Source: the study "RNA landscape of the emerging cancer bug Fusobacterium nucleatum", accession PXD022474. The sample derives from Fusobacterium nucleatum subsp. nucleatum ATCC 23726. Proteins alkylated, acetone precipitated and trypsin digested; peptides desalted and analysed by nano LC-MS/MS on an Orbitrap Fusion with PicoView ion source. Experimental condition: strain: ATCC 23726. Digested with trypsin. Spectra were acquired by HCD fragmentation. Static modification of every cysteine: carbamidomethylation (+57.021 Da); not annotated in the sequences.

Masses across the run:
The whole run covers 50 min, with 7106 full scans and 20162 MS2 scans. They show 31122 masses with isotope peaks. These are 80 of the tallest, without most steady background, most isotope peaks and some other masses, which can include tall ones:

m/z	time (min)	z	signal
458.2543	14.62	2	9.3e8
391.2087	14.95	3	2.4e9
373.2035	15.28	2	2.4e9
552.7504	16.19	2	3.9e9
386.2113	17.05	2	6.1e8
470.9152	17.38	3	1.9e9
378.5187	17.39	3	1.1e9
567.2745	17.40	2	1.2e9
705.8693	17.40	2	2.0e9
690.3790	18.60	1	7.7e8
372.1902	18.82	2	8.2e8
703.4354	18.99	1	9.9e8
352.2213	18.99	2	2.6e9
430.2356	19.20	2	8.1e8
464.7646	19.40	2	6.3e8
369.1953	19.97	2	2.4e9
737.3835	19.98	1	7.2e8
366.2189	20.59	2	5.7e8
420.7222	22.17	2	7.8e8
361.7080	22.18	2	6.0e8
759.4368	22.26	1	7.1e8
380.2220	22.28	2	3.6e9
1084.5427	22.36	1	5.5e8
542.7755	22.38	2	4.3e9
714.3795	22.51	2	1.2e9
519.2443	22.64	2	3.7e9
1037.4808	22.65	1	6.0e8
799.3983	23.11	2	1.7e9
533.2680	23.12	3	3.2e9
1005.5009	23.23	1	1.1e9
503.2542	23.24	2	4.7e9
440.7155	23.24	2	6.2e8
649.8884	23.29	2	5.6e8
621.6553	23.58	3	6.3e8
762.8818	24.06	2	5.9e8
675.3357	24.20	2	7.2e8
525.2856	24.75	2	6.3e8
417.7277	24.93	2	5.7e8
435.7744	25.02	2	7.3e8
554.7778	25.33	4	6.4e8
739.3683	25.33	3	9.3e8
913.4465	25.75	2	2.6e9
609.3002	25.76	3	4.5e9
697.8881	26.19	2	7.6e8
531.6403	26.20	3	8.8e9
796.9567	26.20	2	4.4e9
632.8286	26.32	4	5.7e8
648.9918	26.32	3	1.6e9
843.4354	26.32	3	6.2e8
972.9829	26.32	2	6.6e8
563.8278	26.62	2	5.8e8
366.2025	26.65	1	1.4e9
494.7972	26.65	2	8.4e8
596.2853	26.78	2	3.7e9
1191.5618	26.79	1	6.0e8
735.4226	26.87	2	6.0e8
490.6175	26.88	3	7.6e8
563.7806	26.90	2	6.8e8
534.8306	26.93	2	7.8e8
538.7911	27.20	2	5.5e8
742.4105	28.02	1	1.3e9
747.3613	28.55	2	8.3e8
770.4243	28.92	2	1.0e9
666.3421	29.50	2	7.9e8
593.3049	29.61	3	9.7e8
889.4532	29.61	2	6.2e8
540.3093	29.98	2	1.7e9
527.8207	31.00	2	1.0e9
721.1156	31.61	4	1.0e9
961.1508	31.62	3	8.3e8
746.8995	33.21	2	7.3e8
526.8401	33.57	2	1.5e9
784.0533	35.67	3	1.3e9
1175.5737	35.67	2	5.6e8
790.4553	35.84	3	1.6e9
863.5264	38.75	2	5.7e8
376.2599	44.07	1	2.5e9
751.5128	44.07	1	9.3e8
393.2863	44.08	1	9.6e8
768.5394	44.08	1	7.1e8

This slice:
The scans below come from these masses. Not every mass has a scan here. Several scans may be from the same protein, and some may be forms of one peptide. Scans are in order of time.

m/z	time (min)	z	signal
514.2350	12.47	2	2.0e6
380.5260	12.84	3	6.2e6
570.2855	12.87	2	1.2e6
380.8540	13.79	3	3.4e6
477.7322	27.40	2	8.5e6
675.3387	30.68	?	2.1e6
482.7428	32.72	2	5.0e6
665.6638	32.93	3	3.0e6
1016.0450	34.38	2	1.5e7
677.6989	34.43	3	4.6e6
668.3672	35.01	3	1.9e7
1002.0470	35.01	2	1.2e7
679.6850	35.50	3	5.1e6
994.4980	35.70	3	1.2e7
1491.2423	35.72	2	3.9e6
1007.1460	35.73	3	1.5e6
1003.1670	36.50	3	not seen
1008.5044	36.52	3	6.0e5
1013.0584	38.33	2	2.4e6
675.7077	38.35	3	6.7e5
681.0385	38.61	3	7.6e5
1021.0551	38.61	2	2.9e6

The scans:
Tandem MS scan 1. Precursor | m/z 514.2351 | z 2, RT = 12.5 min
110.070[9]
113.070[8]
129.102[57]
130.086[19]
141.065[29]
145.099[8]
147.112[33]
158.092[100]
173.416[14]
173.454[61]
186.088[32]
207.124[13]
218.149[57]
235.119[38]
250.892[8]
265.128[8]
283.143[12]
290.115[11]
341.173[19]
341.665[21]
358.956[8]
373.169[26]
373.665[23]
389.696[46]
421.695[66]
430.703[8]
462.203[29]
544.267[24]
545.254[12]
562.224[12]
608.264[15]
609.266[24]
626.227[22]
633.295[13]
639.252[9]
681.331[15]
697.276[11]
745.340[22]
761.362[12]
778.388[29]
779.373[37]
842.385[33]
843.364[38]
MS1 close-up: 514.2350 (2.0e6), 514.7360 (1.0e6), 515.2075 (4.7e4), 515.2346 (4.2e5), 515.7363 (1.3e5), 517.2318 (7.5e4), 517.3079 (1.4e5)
Top hit: NAPHM(ox)ENAK
Confidence: almost certain, 99%
Labelled peaks: 147.112 is y1; 218.149 is y2; 608.264 is y5; 745.340 is y6; 373.169 is y6²⁺; 842.385 is y7; 421.695 is y7²⁺; 186.088 is b2; 283.143 is b3; 129.102 is y1-H2O; 130.086 is y1-NH3; 681.331 is y6-CH4SO; 778.388 is y7-CH4SO; 389.696 is y7-CH4SO²⁺; 265.128 is b3-H2O; 158.092 is a2; 110.070 is imm(H)

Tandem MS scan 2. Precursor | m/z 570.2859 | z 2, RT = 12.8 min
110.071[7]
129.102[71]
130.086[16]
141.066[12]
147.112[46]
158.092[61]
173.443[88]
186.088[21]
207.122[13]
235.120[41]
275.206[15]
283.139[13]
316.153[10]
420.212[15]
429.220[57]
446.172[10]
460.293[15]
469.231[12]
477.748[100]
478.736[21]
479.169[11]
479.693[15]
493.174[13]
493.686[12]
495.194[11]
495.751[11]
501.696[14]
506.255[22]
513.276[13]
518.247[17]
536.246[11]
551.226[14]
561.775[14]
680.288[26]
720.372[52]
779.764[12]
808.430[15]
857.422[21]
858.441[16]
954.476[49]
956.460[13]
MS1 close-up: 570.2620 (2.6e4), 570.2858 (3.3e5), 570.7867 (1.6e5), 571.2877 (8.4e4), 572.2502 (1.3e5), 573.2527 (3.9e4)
Relative to scan 1, this peptide measures about 112.10 Da heavier. Shared peaks include scan 1's b2, b3 and y1. Moved by the same mass, divided by the ion's charge: scan 1's y5 to 720.372 (y6 here), y6²⁺ to 429.220 (y7²⁺ here), y7 to 954.476 (y8 here), y7²⁺ to 477.748 (y8²⁺ here).
Top hit: NAPHMENAKK
Confidence: almost certain, 99%
Labelled peaks: 147.112 is y1; 275.206 is y2; 460.293 is y4; 720.372 is y6; 857.422 is y7; 429.220 is y7²⁺; 954.476 is y8; 477.748 is y8²⁺; 186.088 is b2; 283.139 is b3; 680.288 is b6; 129.102 is y1-H2O; 130.086 is y1-NH3; 420.212 is y7-H2O²⁺; 469.231 is y8-NH3²⁺; 158.092 is a2; 561.775 is precursor-NH3²⁺; 207.122 is int. PH-CO; 235.120 is int. PH; 446.172 is int. MENA; 110.071 is imm(H)

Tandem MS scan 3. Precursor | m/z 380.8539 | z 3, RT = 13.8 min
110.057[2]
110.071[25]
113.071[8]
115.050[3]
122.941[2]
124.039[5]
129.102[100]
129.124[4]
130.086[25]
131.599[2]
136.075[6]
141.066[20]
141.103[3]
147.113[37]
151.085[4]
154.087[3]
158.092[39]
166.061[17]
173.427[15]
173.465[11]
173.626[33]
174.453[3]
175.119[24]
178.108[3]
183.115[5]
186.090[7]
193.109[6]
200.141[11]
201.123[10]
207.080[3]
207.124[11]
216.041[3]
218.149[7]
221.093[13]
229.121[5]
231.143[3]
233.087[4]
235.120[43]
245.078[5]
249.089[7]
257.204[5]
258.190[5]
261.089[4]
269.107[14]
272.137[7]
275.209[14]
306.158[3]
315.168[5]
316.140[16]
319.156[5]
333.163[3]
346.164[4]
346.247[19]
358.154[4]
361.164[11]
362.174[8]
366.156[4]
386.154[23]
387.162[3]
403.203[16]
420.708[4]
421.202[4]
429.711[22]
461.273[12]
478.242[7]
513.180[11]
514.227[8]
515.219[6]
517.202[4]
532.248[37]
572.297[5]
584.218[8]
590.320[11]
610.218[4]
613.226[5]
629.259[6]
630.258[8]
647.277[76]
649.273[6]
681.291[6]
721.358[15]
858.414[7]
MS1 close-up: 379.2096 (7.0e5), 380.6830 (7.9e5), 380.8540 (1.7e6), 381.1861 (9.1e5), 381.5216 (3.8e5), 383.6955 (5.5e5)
Against scan 2, the neutral mass is about 0.98 Da heavier. The peaks in common include that scan's b2, y1 and y2. Shifted by that mass, divided by the ion's charge: that scan's y4 to 461.273, y6 to 721.358, y7 to 858.414, y7²⁺ to 429.711, y8²⁺ to 478.242.
Top hit: NAPHMEN(deam)AKK
Confidence: almost certain, 99%
Labelled peaks: 147.113 is y1; 275.209 is y2; 346.247 is y3; 173.626 is y3²⁺; 461.273 is y4; 231.143 is y4²⁺; 590.320 is y5; 721.358 is y6; 858.414 is y7; 429.711 is y7²⁺; 478.242 is y8²⁺; 186.090 is b2; 129.102 is y1-H2O; 130.086 is y1-NH3; 572.297 is y5-H2O; 420.708 is y7-H2O²⁺; 421.202 is y7-NH3²⁺; 158.092 is a2; 306.158 is int. APH; 315.168 is int. N(deam)AK; 513.180 is int. HMEN(deam); 110.071 is imm(H)

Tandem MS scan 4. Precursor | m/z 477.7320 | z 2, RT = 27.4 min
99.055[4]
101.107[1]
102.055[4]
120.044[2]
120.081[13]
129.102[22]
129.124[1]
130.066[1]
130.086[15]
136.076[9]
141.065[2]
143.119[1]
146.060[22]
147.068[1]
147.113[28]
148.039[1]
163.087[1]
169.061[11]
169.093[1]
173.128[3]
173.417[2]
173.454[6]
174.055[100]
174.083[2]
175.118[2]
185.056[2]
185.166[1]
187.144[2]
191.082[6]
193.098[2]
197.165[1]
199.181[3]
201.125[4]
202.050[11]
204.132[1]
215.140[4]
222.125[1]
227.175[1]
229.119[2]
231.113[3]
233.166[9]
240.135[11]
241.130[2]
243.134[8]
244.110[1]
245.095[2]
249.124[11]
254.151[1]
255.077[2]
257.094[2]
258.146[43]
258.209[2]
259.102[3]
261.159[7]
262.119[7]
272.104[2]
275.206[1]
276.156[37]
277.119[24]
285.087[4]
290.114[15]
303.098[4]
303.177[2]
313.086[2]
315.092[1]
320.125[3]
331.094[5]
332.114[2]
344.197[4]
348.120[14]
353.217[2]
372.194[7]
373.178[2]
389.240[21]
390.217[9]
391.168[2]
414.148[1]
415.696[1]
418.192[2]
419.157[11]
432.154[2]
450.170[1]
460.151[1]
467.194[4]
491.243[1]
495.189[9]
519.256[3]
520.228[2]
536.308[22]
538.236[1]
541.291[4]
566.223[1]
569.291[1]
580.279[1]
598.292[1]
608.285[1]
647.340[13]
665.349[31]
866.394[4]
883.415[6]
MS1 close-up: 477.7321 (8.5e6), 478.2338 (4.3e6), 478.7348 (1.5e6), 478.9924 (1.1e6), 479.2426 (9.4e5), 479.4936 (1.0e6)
Top hit: AW(diox)EFIEK
Confidence: highly likely, 90%
Labelled peaks: 147.113 is y1; 276.156 is y2; 389.240 is y3; 536.308 is y4; 665.349 is y5; 883.415 is y6; 290.114 is b2; 419.157 is b3; 566.223 is b4; 129.102 is y1-H2O; 130.086 is y1-NH3; 258.146 is y2-H2O; 647.340 is y5-H2O; 866.394 is y6-NH3; 272.104 is b2-H2O; 262.119 is a2; 495.189 is int. W(diox)EF; 101.107 is imm(K); 102.055 is imm(E); 120.081 is imm(F)

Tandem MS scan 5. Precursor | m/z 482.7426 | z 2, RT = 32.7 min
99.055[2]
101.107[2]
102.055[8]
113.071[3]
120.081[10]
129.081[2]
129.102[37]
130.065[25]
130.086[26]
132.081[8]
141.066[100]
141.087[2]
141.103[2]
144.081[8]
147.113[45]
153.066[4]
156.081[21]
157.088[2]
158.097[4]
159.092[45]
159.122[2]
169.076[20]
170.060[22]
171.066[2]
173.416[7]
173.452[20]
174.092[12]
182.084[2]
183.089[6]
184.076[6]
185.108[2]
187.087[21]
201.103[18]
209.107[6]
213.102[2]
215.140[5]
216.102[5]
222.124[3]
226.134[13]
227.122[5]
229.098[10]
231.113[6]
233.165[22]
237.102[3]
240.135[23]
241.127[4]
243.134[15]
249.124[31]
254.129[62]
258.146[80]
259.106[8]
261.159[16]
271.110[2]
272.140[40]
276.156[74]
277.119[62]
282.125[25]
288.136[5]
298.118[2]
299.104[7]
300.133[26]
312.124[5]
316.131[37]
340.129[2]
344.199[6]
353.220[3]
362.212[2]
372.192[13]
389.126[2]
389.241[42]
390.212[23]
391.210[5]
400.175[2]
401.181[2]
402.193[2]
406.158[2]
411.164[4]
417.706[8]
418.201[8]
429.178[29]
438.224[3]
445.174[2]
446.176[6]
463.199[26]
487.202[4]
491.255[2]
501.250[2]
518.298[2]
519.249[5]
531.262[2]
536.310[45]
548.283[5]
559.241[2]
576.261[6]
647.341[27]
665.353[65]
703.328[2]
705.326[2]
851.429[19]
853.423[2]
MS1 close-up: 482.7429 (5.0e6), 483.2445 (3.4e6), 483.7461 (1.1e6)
Compared with scan 4, the neutral mass is about 10.02 Da heavier. Recurring here: that scan's y1, y2, y3, y4 and y5. Moved by the same mass: scan 4's b2 to 300.133, b3 to 429.178.
Top hit: (ac)-AWEFIEK
Confidence: highly likely, 90%
Labelled peaks: 147.113 is y1; 276.156 is y2; 389.241 is y3; 536.310 is y4; 665.353 is y5; 851.429 is y6; 300.133 is b2; 429.178 is b3; 129.102 is y1-H2O; 130.086 is y1-NH3; 258.146 is y2-H2O; 518.298 is y4-H2O; 647.341 is y5-H2O; 417.706 is y6-NH3²⁺; 282.125 is b2-H2O; 411.164 is b3-H2O; 272.140 is a2; 401.181 is a3; 215.140 is int. IE-CO; 233.165 is int. FI-CO; 243.134 is int. IE; 249.124 is int. EF-CO; 259.106 is int. EF-H2O; 261.159 is int. FI; 277.119 is int. EF; 288.136 is int. WE-CO; 298.118 is int. WE-H2O; 316.131 is int. WE; 463.199 is int. WEF; 519.249 is int. EFIE; 101.107 is imm(K); 102.055 is imm(E); 120.081 is imm(F); 159.092 is imm(W)

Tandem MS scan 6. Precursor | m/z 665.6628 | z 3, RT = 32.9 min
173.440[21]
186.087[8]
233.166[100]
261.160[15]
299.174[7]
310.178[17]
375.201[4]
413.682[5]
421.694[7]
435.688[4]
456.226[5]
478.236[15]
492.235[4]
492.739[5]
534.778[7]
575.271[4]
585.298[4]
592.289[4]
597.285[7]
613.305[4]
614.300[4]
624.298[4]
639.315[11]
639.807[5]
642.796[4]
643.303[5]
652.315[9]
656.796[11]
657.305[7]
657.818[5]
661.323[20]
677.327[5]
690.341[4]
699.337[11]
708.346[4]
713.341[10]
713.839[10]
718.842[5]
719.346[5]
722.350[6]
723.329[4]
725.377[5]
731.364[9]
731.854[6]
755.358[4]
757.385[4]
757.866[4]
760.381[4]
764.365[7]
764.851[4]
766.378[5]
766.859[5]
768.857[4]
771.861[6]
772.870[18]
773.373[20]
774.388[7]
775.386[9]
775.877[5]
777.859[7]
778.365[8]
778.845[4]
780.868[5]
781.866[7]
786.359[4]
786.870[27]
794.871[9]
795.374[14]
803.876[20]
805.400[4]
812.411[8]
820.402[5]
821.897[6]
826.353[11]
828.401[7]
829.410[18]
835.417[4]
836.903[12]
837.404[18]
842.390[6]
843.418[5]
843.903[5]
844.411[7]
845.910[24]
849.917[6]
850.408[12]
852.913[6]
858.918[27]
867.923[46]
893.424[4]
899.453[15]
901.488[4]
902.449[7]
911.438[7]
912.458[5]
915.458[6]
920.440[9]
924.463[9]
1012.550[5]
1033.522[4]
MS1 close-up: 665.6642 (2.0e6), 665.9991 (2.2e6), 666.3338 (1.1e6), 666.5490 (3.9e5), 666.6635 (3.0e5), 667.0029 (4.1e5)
Top hit: no peptide assigned

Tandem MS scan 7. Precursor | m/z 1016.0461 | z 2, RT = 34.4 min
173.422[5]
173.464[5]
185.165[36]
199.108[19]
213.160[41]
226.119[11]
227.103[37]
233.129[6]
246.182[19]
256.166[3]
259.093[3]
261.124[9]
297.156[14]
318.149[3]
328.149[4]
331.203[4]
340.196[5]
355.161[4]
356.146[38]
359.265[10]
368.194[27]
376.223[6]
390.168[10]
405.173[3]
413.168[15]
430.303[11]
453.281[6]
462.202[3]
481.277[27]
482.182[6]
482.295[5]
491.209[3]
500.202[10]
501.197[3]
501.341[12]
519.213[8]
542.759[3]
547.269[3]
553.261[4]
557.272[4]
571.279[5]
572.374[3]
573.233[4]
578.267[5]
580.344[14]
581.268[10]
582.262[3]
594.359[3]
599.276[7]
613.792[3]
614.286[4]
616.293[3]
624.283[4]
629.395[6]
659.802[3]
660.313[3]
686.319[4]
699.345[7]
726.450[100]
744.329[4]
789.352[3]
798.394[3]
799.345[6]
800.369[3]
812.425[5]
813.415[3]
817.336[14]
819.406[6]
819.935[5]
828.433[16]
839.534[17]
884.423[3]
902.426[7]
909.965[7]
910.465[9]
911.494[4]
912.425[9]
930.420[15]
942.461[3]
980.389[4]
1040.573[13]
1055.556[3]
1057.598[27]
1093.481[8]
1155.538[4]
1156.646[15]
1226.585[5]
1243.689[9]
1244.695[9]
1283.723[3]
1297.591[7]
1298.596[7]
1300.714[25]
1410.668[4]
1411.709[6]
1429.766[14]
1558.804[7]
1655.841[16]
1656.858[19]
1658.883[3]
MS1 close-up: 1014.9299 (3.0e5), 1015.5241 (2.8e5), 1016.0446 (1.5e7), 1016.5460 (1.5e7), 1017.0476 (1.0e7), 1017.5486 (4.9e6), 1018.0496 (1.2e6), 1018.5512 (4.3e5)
Top hit: LVYPEEGSVW(diox)LPGAAAIVK
Confidence: highly likely, 90%
Labelled peaks: 246.182 is y2; 359.265 is y3; 430.303 is y4; 501.341 is y5; 572.374 is y6; 629.395 is y7; 726.450 is y8; 839.534 is y9; 1057.598 is y10; 1243.689 is y12; 1300.714 is y13; 1429.766 is y14; 1558.804 is y15; 1655.841 is y16; 828.433 is y16²⁺; 909.965 is y17²⁺; 213.160 is b2; 376.223 is b3; 1040.573 is y10-NH3; 819.935 is y16-NH3²⁺; 185.165 is a2; 199.108 is int. PE-CO; 226.119 is int. PGA; 227.103 is int. PE; 233.129 is int. YP-CO; 256.166 is int. AAI; 259.093 is int. EE; 261.124 is int. YP; 297.156 is int. PGAA; 356.146 is int. PEE; 368.194 is int. PGAAA; 390.168 is int. YPE; 405.173 is int. SVW(diox); 413.168 is int. PEEG; 481.277 is int. PGAAAI; 910.465 is y17²⁺ isotope; 1244.695 is y12 isotope; 1656.858 is y16 isotope

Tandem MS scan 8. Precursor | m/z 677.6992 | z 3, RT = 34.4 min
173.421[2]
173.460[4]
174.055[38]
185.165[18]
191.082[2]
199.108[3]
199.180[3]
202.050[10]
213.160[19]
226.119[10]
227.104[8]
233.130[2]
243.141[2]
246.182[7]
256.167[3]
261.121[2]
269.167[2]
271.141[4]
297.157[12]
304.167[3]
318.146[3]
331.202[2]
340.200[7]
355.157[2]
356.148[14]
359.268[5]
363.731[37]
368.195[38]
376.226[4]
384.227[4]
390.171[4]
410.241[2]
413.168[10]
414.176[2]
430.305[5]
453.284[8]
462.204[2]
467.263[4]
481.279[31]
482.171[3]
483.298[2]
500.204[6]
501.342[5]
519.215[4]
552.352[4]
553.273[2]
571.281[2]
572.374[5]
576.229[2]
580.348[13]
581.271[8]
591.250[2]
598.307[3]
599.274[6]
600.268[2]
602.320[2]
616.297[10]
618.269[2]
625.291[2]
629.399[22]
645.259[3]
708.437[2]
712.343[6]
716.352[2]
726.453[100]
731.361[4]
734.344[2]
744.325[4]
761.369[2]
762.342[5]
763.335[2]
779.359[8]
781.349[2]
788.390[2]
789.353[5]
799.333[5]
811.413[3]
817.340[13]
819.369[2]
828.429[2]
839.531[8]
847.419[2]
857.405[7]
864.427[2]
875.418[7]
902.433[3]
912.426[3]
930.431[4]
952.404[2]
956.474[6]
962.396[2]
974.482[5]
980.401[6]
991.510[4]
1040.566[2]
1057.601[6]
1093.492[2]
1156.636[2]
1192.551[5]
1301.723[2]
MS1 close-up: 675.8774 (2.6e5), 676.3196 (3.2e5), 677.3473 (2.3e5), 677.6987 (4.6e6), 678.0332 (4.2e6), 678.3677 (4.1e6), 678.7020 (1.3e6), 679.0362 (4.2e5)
Same neutral mass as scan 7, at another charge and at about the same time. The peaks in common include scan 7's y4, y5, y6, y7, y8, y9, y10 and y16²⁺.
Top hit: LVYPEEGSVW(diox)LPGAAAIVK
Confidence: highly likely, 90%
Labelled peaks: 246.182 is y2; 359.268 is y3; 430.305 is y4; 501.342 is y5; 572.374 is y6; 629.399 is y7; 726.453 is y8; 363.731 is y8²⁺; 839.531 is y9; 1057.601 is y10; 828.429 is y16²⁺; 213.160 is b2; 376.226 is b3; 602.320 is b5; 731.361 is b6; 788.390 is b7; 875.418 is b8; 974.482 is b9; 1192.551 is b10; 1040.566 is y10-NH3; 857.405 is b8-H2O; 956.474 is b9-H2O; 185.165 is a2; 847.419 is a8; 199.108 is int. PE-CO; 226.119 is int. PGA; 227.104 is int. PE; 256.167 is int. AAI; 271.141 is int. GAAA; 297.157 is int. PGAA; 318.146 is int. VW(diox); 356.148 is int. PEE; 368.195 is int. PGAAA; 413.168 is int. PEEG; 481.279 is int. PGAAAI

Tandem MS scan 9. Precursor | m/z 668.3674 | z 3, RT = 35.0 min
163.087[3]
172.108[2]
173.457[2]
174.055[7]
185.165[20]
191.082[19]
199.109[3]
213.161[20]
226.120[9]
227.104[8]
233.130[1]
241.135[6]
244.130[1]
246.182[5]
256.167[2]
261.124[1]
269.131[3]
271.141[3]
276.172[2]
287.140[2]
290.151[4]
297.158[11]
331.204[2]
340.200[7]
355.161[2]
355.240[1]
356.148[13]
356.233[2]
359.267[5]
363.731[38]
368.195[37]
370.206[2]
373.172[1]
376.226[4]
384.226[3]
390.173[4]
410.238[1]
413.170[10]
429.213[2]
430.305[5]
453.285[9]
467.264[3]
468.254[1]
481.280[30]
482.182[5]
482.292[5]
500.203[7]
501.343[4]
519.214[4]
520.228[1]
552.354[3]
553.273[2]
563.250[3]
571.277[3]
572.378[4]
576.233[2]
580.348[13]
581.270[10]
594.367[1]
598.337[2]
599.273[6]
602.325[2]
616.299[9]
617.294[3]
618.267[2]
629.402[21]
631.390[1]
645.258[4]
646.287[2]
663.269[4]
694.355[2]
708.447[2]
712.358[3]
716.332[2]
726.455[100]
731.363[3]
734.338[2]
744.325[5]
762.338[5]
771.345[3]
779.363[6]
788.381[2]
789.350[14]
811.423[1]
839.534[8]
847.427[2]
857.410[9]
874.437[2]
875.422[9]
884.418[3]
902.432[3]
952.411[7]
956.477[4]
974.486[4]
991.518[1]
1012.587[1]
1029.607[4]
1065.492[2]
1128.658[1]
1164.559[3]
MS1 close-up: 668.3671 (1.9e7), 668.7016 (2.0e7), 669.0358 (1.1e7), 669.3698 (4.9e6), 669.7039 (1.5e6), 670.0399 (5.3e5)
Compared with scan 8, the neutral mass is about 28.00 Da lighter. Shared peaks include that scan's y3, y4, y5, y6, y7, y8, y8²⁺ and y9. Moved by the same mass: that scan's b10 to 1164.559, y10 to 1029.607.
Top hit: LVYPEEGSVW(kyn)LPGAAAIVK
Confidence: highly likely, 90%
Labelled peaks: 246.182 is y2; 359.267 is y3; 430.305 is y4; 501.343 is y5; 572.378 is y6; 629.402 is y7; 726.455 is y8; 363.731 is y8²⁺; 839.534 is y9; 1029.607 is y10; 213.161 is b2; 376.226 is b3; 602.325 is b5; 731.363 is b6; 788.381 is b7; 875.422 is b8; 974.486 is b9; 1164.559 is b10; 1012.587 is y10-NH3; 857.410 is b8-H2O; 956.477 is b9-H2O; 185.165 is a2; 847.427 is a8; 199.109 is int. PE-CO; 226.120 is int. PGA; 227.104 is int. PE; 233.130 is int. YP-CO; 244.130 is int. GSV; 256.167 is int. AAI; 261.124 is int. YP; 271.141 is int. GAAA; 290.151 is int. VW(kyn); 297.158 is int. PGAA; 356.148 is int. PEE; 368.195 is int. PGAAA; 373.172 is int. EGSV; 413.170 is int. PEEG; 481.280 is int. PGAAAI; 500.203 is int. PEEGS; 519.214 is int. YPEE; 599.273 is int. PEEGSV

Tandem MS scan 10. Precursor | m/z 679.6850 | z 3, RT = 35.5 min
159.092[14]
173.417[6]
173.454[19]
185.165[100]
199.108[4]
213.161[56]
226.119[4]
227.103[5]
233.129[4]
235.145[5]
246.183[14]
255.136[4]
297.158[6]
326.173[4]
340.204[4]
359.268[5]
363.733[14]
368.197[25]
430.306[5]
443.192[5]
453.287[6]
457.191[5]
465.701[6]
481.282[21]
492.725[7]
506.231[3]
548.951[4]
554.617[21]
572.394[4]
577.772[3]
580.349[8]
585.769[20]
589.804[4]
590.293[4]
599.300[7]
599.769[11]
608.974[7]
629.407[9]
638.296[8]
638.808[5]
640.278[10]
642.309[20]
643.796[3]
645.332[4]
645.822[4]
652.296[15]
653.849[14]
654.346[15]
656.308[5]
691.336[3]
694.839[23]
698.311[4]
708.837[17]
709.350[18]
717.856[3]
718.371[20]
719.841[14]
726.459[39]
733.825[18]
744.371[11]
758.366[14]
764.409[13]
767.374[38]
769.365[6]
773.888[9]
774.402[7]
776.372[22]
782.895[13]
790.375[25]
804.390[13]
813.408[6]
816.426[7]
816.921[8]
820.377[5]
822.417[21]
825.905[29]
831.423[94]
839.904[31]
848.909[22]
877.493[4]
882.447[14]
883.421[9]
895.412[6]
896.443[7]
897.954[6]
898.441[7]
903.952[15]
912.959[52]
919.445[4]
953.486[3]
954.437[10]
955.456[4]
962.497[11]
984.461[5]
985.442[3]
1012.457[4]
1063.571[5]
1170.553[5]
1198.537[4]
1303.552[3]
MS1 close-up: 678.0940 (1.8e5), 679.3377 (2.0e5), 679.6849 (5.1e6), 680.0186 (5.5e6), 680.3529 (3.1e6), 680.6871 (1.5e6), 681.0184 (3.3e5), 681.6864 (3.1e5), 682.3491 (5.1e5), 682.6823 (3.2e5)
Top hit: no peptide assigned

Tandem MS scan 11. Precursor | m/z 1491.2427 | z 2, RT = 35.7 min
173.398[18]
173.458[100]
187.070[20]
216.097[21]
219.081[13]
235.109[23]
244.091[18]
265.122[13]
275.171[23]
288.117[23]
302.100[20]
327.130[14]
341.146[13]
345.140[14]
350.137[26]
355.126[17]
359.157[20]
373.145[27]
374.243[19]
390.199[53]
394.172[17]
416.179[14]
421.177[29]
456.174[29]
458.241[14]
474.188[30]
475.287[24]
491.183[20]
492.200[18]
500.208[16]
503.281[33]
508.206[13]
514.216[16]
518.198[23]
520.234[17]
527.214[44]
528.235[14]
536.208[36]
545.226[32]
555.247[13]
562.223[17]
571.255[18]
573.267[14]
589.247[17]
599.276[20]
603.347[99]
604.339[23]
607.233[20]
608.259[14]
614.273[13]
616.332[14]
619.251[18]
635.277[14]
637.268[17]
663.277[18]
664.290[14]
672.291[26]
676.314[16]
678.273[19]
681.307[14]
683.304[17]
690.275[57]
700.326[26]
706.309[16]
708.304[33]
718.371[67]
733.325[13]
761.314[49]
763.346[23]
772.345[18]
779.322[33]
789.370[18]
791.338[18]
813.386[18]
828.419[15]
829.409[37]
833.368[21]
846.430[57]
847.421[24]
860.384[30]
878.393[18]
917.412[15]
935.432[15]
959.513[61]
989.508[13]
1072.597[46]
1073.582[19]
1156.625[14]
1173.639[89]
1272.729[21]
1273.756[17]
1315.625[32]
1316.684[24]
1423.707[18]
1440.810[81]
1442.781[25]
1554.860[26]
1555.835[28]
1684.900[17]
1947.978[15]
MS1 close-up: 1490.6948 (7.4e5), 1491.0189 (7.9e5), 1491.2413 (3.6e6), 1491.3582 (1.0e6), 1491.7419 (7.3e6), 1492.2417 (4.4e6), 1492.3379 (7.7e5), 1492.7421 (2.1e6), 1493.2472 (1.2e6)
Top hit: ATADGEYAVGVTYENPAVTLLQDGATNLK
Confidence: almost certain, 98%
Labelled peaks: 374.243 is y3; 475.287 is y4; 603.347 is y6; 718.371 is y7; 846.430 is y8; 959.513 is y9; 1072.597 is y10; 1173.639 is y11; 1272.729 is y12; 1440.810 is y14; 1554.860 is y15; 1947.978 is y18; 359.157 is b4; 416.179 is b5; 545.226 is b6; 779.322 is b8; 878.393 is b9; 828.419 is y8-H2O; 829.409 is y8-NH3; 1156.625 is y11-NH3; 341.146 is b4-H2O; 527.214 is b6-H2O; 690.275 is b7-H2O; 761.314 is b8-H2O; 860.384 is b9-H2O; 917.412 is b10-H2O; 244.091 is int. ADG; 302.100 is int. DGE; 345.140 is int. TADG; 350.137 is int. GEY; 508.206 is int. TYEN

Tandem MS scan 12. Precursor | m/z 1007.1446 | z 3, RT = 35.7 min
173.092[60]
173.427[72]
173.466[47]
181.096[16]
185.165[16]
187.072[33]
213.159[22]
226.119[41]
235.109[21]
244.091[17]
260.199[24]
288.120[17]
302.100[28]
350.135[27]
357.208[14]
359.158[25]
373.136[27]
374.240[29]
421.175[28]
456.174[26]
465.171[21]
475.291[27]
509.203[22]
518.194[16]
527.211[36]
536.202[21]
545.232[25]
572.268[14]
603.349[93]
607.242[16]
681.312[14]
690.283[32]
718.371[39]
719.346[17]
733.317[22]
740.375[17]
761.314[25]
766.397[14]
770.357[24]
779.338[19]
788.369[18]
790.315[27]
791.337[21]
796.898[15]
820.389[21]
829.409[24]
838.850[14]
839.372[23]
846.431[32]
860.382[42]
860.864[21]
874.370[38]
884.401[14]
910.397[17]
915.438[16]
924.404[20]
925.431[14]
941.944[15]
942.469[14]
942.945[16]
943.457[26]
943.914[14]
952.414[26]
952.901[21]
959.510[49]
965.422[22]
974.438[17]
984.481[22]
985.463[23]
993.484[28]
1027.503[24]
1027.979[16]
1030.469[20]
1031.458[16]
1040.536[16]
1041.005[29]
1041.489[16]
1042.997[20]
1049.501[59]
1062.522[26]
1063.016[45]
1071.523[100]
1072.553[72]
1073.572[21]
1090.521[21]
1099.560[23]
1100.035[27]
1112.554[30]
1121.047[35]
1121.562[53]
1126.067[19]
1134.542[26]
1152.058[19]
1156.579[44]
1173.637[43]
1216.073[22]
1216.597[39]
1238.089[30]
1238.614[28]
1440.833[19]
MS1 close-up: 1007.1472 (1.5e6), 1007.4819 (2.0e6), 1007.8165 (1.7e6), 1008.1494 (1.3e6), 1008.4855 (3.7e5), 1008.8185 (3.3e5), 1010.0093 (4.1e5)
Against scan 11, this peptide measures about 37.94 Da heavier. Recurring here: that scan's y3, y4, y6, y7, y8, y9, y11 and y14.
Top hit: ATADGEYAVGVTYENPAVTLLQDGATNLK with a calcium ion in place of two protons (+37.947 Da) (unlocalised)
Confidence: highly likely, 90%
Labelled peaks: 260.199 is y2; 374.240 is y3; 475.291 is y4; 603.349 is y6; 718.371 is y7; 846.431 is y8; 959.510 is y9; 1173.637 is y11; 1440.833 is y14; 942.945 is y17²⁺; 993.484 is y18²⁺; 1042.997 is y19²⁺; 1071.523 is y20²⁺; 1121.047 is y21²⁺; 1156.579 is y22²⁺; 1238.089 is y23²⁺; 173.092 is b2; 359.158 is b4; 357.208 is y3-NH3; 829.409 is y8-NH3; 984.481 is y18-H2O²⁺; 1062.522 is y20-H2O²⁺; 1063.016 is y20-NH3²⁺; 1112.554 is y21-NH3²⁺; 226.119 is b3-H2O; 527.211 is b6-H2O; 690.283 is b7-H2O; 761.314 is b8-H2O; 860.382 is b9-H2O; 244.091 is int. ADG; 288.120 is int. TAD; 302.100 is int. DGE; 350.135 is int. GEY; 373.136 is int. ADGE

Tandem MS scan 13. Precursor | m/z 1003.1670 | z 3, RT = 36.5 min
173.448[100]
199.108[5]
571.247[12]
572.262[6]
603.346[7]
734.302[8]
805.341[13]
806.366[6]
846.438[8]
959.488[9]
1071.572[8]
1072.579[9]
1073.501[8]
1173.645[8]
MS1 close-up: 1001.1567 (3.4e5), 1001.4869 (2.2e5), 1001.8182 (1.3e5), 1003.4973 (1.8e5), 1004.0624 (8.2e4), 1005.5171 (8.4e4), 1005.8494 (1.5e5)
Top hit: (+26)-ATADGEYAVGVTYENPAVTLLQDGATNLK
Confidence: about even, 40%
Also possible: anything else - about even, 60%
Labelled peaks: 603.346 is y6; 846.438 is y8; 1072.579 is y10; 1173.645 is y11; 199.108 is b2; 571.247 is b6; 734.302 is b7; 805.341 is b8

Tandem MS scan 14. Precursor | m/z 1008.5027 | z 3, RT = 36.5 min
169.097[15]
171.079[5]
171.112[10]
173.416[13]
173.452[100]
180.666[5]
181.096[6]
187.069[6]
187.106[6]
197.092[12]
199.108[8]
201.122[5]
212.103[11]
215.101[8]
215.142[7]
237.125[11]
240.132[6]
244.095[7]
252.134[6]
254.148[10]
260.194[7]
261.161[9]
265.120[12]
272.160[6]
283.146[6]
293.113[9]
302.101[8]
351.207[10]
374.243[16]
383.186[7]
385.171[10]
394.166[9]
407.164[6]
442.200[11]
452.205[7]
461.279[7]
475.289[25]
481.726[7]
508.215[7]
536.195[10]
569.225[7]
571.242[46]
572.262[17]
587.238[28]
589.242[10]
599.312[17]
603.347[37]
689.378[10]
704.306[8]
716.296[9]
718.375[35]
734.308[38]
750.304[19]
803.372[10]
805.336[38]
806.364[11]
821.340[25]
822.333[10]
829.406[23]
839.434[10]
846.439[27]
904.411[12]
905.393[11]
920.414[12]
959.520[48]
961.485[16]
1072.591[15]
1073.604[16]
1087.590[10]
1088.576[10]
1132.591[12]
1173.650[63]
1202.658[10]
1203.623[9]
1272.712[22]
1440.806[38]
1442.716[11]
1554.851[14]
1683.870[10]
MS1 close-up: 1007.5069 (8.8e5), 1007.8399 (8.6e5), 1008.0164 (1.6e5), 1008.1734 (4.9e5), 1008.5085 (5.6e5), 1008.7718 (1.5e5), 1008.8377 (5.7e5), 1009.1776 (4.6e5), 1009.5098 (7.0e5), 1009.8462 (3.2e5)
Against scan 11, this peptide measures about 42.02 Da heavier. The peaks in common include scan 11's y7, y8, y9, y10, y11, y12, y14 and y15. Shifted by that mass: scan 11's b6 to 587.238, b8 to 821.340, b9 to 920.414.
Top hit: (ac)-ATADGEYAVGVTYENPAVTLLQDGATNLK
Confidence: more likely than not, 75%
Also possible: anything else - less likely, 25%
Labelled peaks: 260.194 is y2; 374.243 is y3; 475.289 is y4; 603.347 is y6; 718.375 is y7; 846.439 is y8; 959.520 is y9; 1072.591 is y10; 1173.650 is y11; 1272.712 is y12; 1440.806 is y14; 1554.851 is y15; 1683.870 is y16; 215.101 is b2; 587.238 is b6; 750.304 is b7; 821.340 is b8; 920.414 is b9; 829.406 is y8-NH3; 197.092 is b2-H2O; 569.225 is b6-H2O; 187.106 is a2; 169.097 is int. PA; 171.112 is int. AV; 201.122 is int. VT; 212.103 is int. NP; 215.142 is int. TL; 237.125 is int. TY-CO; 244.095 is int. EN; 265.120 is int. TY; 272.160 is int. AVT; 293.113 is int. EY; 302.101 is int. DGE; 1073.604 is y10 isotope

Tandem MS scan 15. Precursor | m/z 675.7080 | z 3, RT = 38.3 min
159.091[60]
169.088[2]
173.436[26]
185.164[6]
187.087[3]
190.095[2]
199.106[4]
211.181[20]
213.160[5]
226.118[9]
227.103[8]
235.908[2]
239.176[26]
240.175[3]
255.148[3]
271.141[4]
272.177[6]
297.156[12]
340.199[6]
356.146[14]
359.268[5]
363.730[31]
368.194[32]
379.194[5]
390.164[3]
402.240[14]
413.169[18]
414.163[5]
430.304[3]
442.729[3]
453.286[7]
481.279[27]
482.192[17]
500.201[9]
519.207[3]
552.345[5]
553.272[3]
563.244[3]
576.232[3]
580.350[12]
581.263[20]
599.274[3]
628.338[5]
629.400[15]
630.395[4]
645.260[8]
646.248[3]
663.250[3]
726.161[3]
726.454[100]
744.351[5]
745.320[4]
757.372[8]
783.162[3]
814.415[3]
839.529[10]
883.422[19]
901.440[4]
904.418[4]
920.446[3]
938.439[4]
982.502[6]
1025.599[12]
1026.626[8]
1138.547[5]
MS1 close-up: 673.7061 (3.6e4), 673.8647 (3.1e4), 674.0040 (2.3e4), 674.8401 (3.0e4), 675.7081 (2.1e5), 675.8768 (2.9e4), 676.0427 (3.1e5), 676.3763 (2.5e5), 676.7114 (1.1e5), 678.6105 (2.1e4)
Compared with scan 8, this peptide measures about 5.97 Da lighter. Shared peaks include that scan's y3, y4, y7, y8, y8²⁺ and y9.
Top hit: (+26)-LVYPEEGSVWLPGAAAIVK
Confidence: highly likely, 90%
Labelled peaks: 359.268 is y3; 430.304 is y4; 629.400 is y7; 726.454 is y8; 363.730 is y8²⁺; 839.529 is y9; 239.176 is b2; 402.240 is b3; 628.338 is b5; 757.372 is b6; 901.440 is b8; 481.279 is b4-H2O; 883.422 is b8-H2O; 982.502 is b9-H2O; 211.181 is a2; 185.164 is int. IV-CO; 199.106 is int. PE-CO; 213.160 is int. IV; 226.118 is int. PGA; 227.103 is int. PE; 271.141 is int. GAAA; 297.156 is int. PGAA; 356.146 is int. PEE; 368.194 is int. PGAAA; 390.164 is int. YPE; 413.169 is int. PEEG; 500.201 is int. PEEGS; 519.207 is int. YPEE; 159.091 is imm(W)

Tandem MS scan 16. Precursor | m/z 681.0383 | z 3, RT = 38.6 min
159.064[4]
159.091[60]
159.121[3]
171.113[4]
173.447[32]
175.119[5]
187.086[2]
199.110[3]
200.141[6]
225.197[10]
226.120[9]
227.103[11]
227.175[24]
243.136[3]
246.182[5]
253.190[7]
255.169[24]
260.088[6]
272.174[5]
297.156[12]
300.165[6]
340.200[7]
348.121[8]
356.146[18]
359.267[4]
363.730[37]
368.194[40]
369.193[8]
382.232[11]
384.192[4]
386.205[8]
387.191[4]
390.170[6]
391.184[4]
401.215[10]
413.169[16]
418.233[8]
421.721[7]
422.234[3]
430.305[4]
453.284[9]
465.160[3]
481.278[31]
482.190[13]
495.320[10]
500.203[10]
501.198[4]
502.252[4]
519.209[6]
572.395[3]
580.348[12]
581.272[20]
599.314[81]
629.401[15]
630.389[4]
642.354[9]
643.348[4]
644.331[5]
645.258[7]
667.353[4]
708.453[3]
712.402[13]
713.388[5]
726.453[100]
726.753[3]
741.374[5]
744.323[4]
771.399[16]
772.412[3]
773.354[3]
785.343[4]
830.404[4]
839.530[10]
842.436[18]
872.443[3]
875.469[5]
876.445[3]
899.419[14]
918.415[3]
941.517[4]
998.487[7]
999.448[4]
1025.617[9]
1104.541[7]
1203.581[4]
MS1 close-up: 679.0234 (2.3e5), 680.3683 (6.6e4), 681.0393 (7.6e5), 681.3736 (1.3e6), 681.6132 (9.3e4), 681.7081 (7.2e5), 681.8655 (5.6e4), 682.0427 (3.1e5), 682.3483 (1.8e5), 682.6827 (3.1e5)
Relative to scan 7, this peptide measures about 10.02 Da heavier. Recurring here: scan 7's y2, y3, y4, y7, y8 and y9.
Top hit: (ac)-LVYPEEGSVWLPGAAAIVK
Confidence: highly likely, 85%
Also possible: anything else - less likely, 15%
Labelled peaks: 246.182 is y2; 359.267 is y3; 430.305 is y4; 629.401 is y7; 726.453 is y8; 363.730 is y8²⁺; 839.530 is y9; 1025.617 is y10; 255.169 is b2; 418.233 is b3; 644.331 is b5; 830.404 is b7; 899.419 is b8-H2O; 998.487 is b9-H2O; 227.175 is a2; 226.120 is int. PGA; 297.156 is int. PGAA; 356.146 is int. PEE; 368.194 is int. PGAAA; 390.170 is int. YPE; 413.169 is int. PEEG; 481.278 is int. PGAAAI; 500.203 is int. PEEGS; 519.209 is int. YPEE; 159.091 is imm(W)

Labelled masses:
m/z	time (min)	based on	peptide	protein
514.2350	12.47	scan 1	NAPHM(ox)ENAK	ABC transporter, solute-binding protein (D5RBX4)
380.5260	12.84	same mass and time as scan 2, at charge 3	NAPHMENAKK	ABC transporter, solute-binding protein (D5RBX4)
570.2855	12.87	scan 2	NAPHMENAKK	ABC transporter, solute-binding protein (D5RBX4)
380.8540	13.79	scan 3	NAPHMEN(deam)AKK	ABC transporter, solute-binding protein (D5RBX4)
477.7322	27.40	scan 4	AW(diox)EFIEK	ABC transporter, solute-binding protein (D5RBX4)
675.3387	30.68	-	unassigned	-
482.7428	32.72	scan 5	(ac)-AWEFIEK	ABC transporter, solute-binding protein (D5RBX4)
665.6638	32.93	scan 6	unassigned	-
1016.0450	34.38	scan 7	LVYPEEGSVW(diox)LPGAAAIVK	ABC transporter, solute-binding protein (D5RBX4)
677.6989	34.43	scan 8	LVYPEEGSVW(diox)LPGAAAIVK	ABC transporter, solute-binding protein (D5RBX4)
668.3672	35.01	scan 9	LVYPEEGSVW(kyn)LPGAAAIVK	ABC transporter, solute-binding protein (D5RBX4)
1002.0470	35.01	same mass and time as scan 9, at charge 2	LVYPEEGSVW(kyn)LPGAAAIVK	ABC transporter, solute-binding protein (D5RBX4)
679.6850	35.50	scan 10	unassigned	-
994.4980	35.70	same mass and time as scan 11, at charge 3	ATADGEYAVGVTYENPAVTLLQDGATNLK	ABC transporter, solute-binding protein (D5RBX4)
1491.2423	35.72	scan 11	ATADGEYAVGVTYENPAVTLLQDGATNLK	ABC transporter, solute-binding protein (D5RBX4)
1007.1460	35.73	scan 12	ATADGEYAVGVTYENPAVTLLQDGATNLK plus a calcium ion in place of two protons (+37.947 Da), site not determined	ABC transporter, solute-binding protein (D5RBX4)
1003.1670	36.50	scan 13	(+26)-ATADGEYAVGVTYENPAVTLLQDGATNLK (only a guess)	ABC transporter, solute-binding protein (D5RBX4), if the peptide is right
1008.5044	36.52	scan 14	(ac)-ATADGEYAVGVTYENPAVTLLQDGATNLK (uncertain)	ABC transporter, solute-binding protein (D5RBX4), if the peptide is right
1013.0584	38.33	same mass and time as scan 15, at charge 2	(+26)-LVYPEEGSVWLPGAAAIVK	ABC transporter, solute-binding protein (D5RBX4)
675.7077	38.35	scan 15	(+26)-LVYPEEGSVWLPGAAAIVK	ABC transporter, solute-binding protein (D5RBX4)
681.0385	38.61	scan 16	(ac)-LVYPEEGSVWLPGAAAIVK	ABC transporter, solute-binding protein (D5RBX4)
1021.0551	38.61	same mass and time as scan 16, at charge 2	(ac)-LVYPEEGSVWLPGAAAIVK	ABC transporter, solute-binding protein (D5RBX4)

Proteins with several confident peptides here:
- Scans 1, 2, 3, 4, 5, 7, 8, 9, 11, 12, 15 and 16: 5 peptides of ABC transporter, solute-binding protein (HMPREF0397_0709, D5RBX4). These scans cover residues 204-210 and 229-286 of its 352 residues. Scans 13 and 14 may belong here too.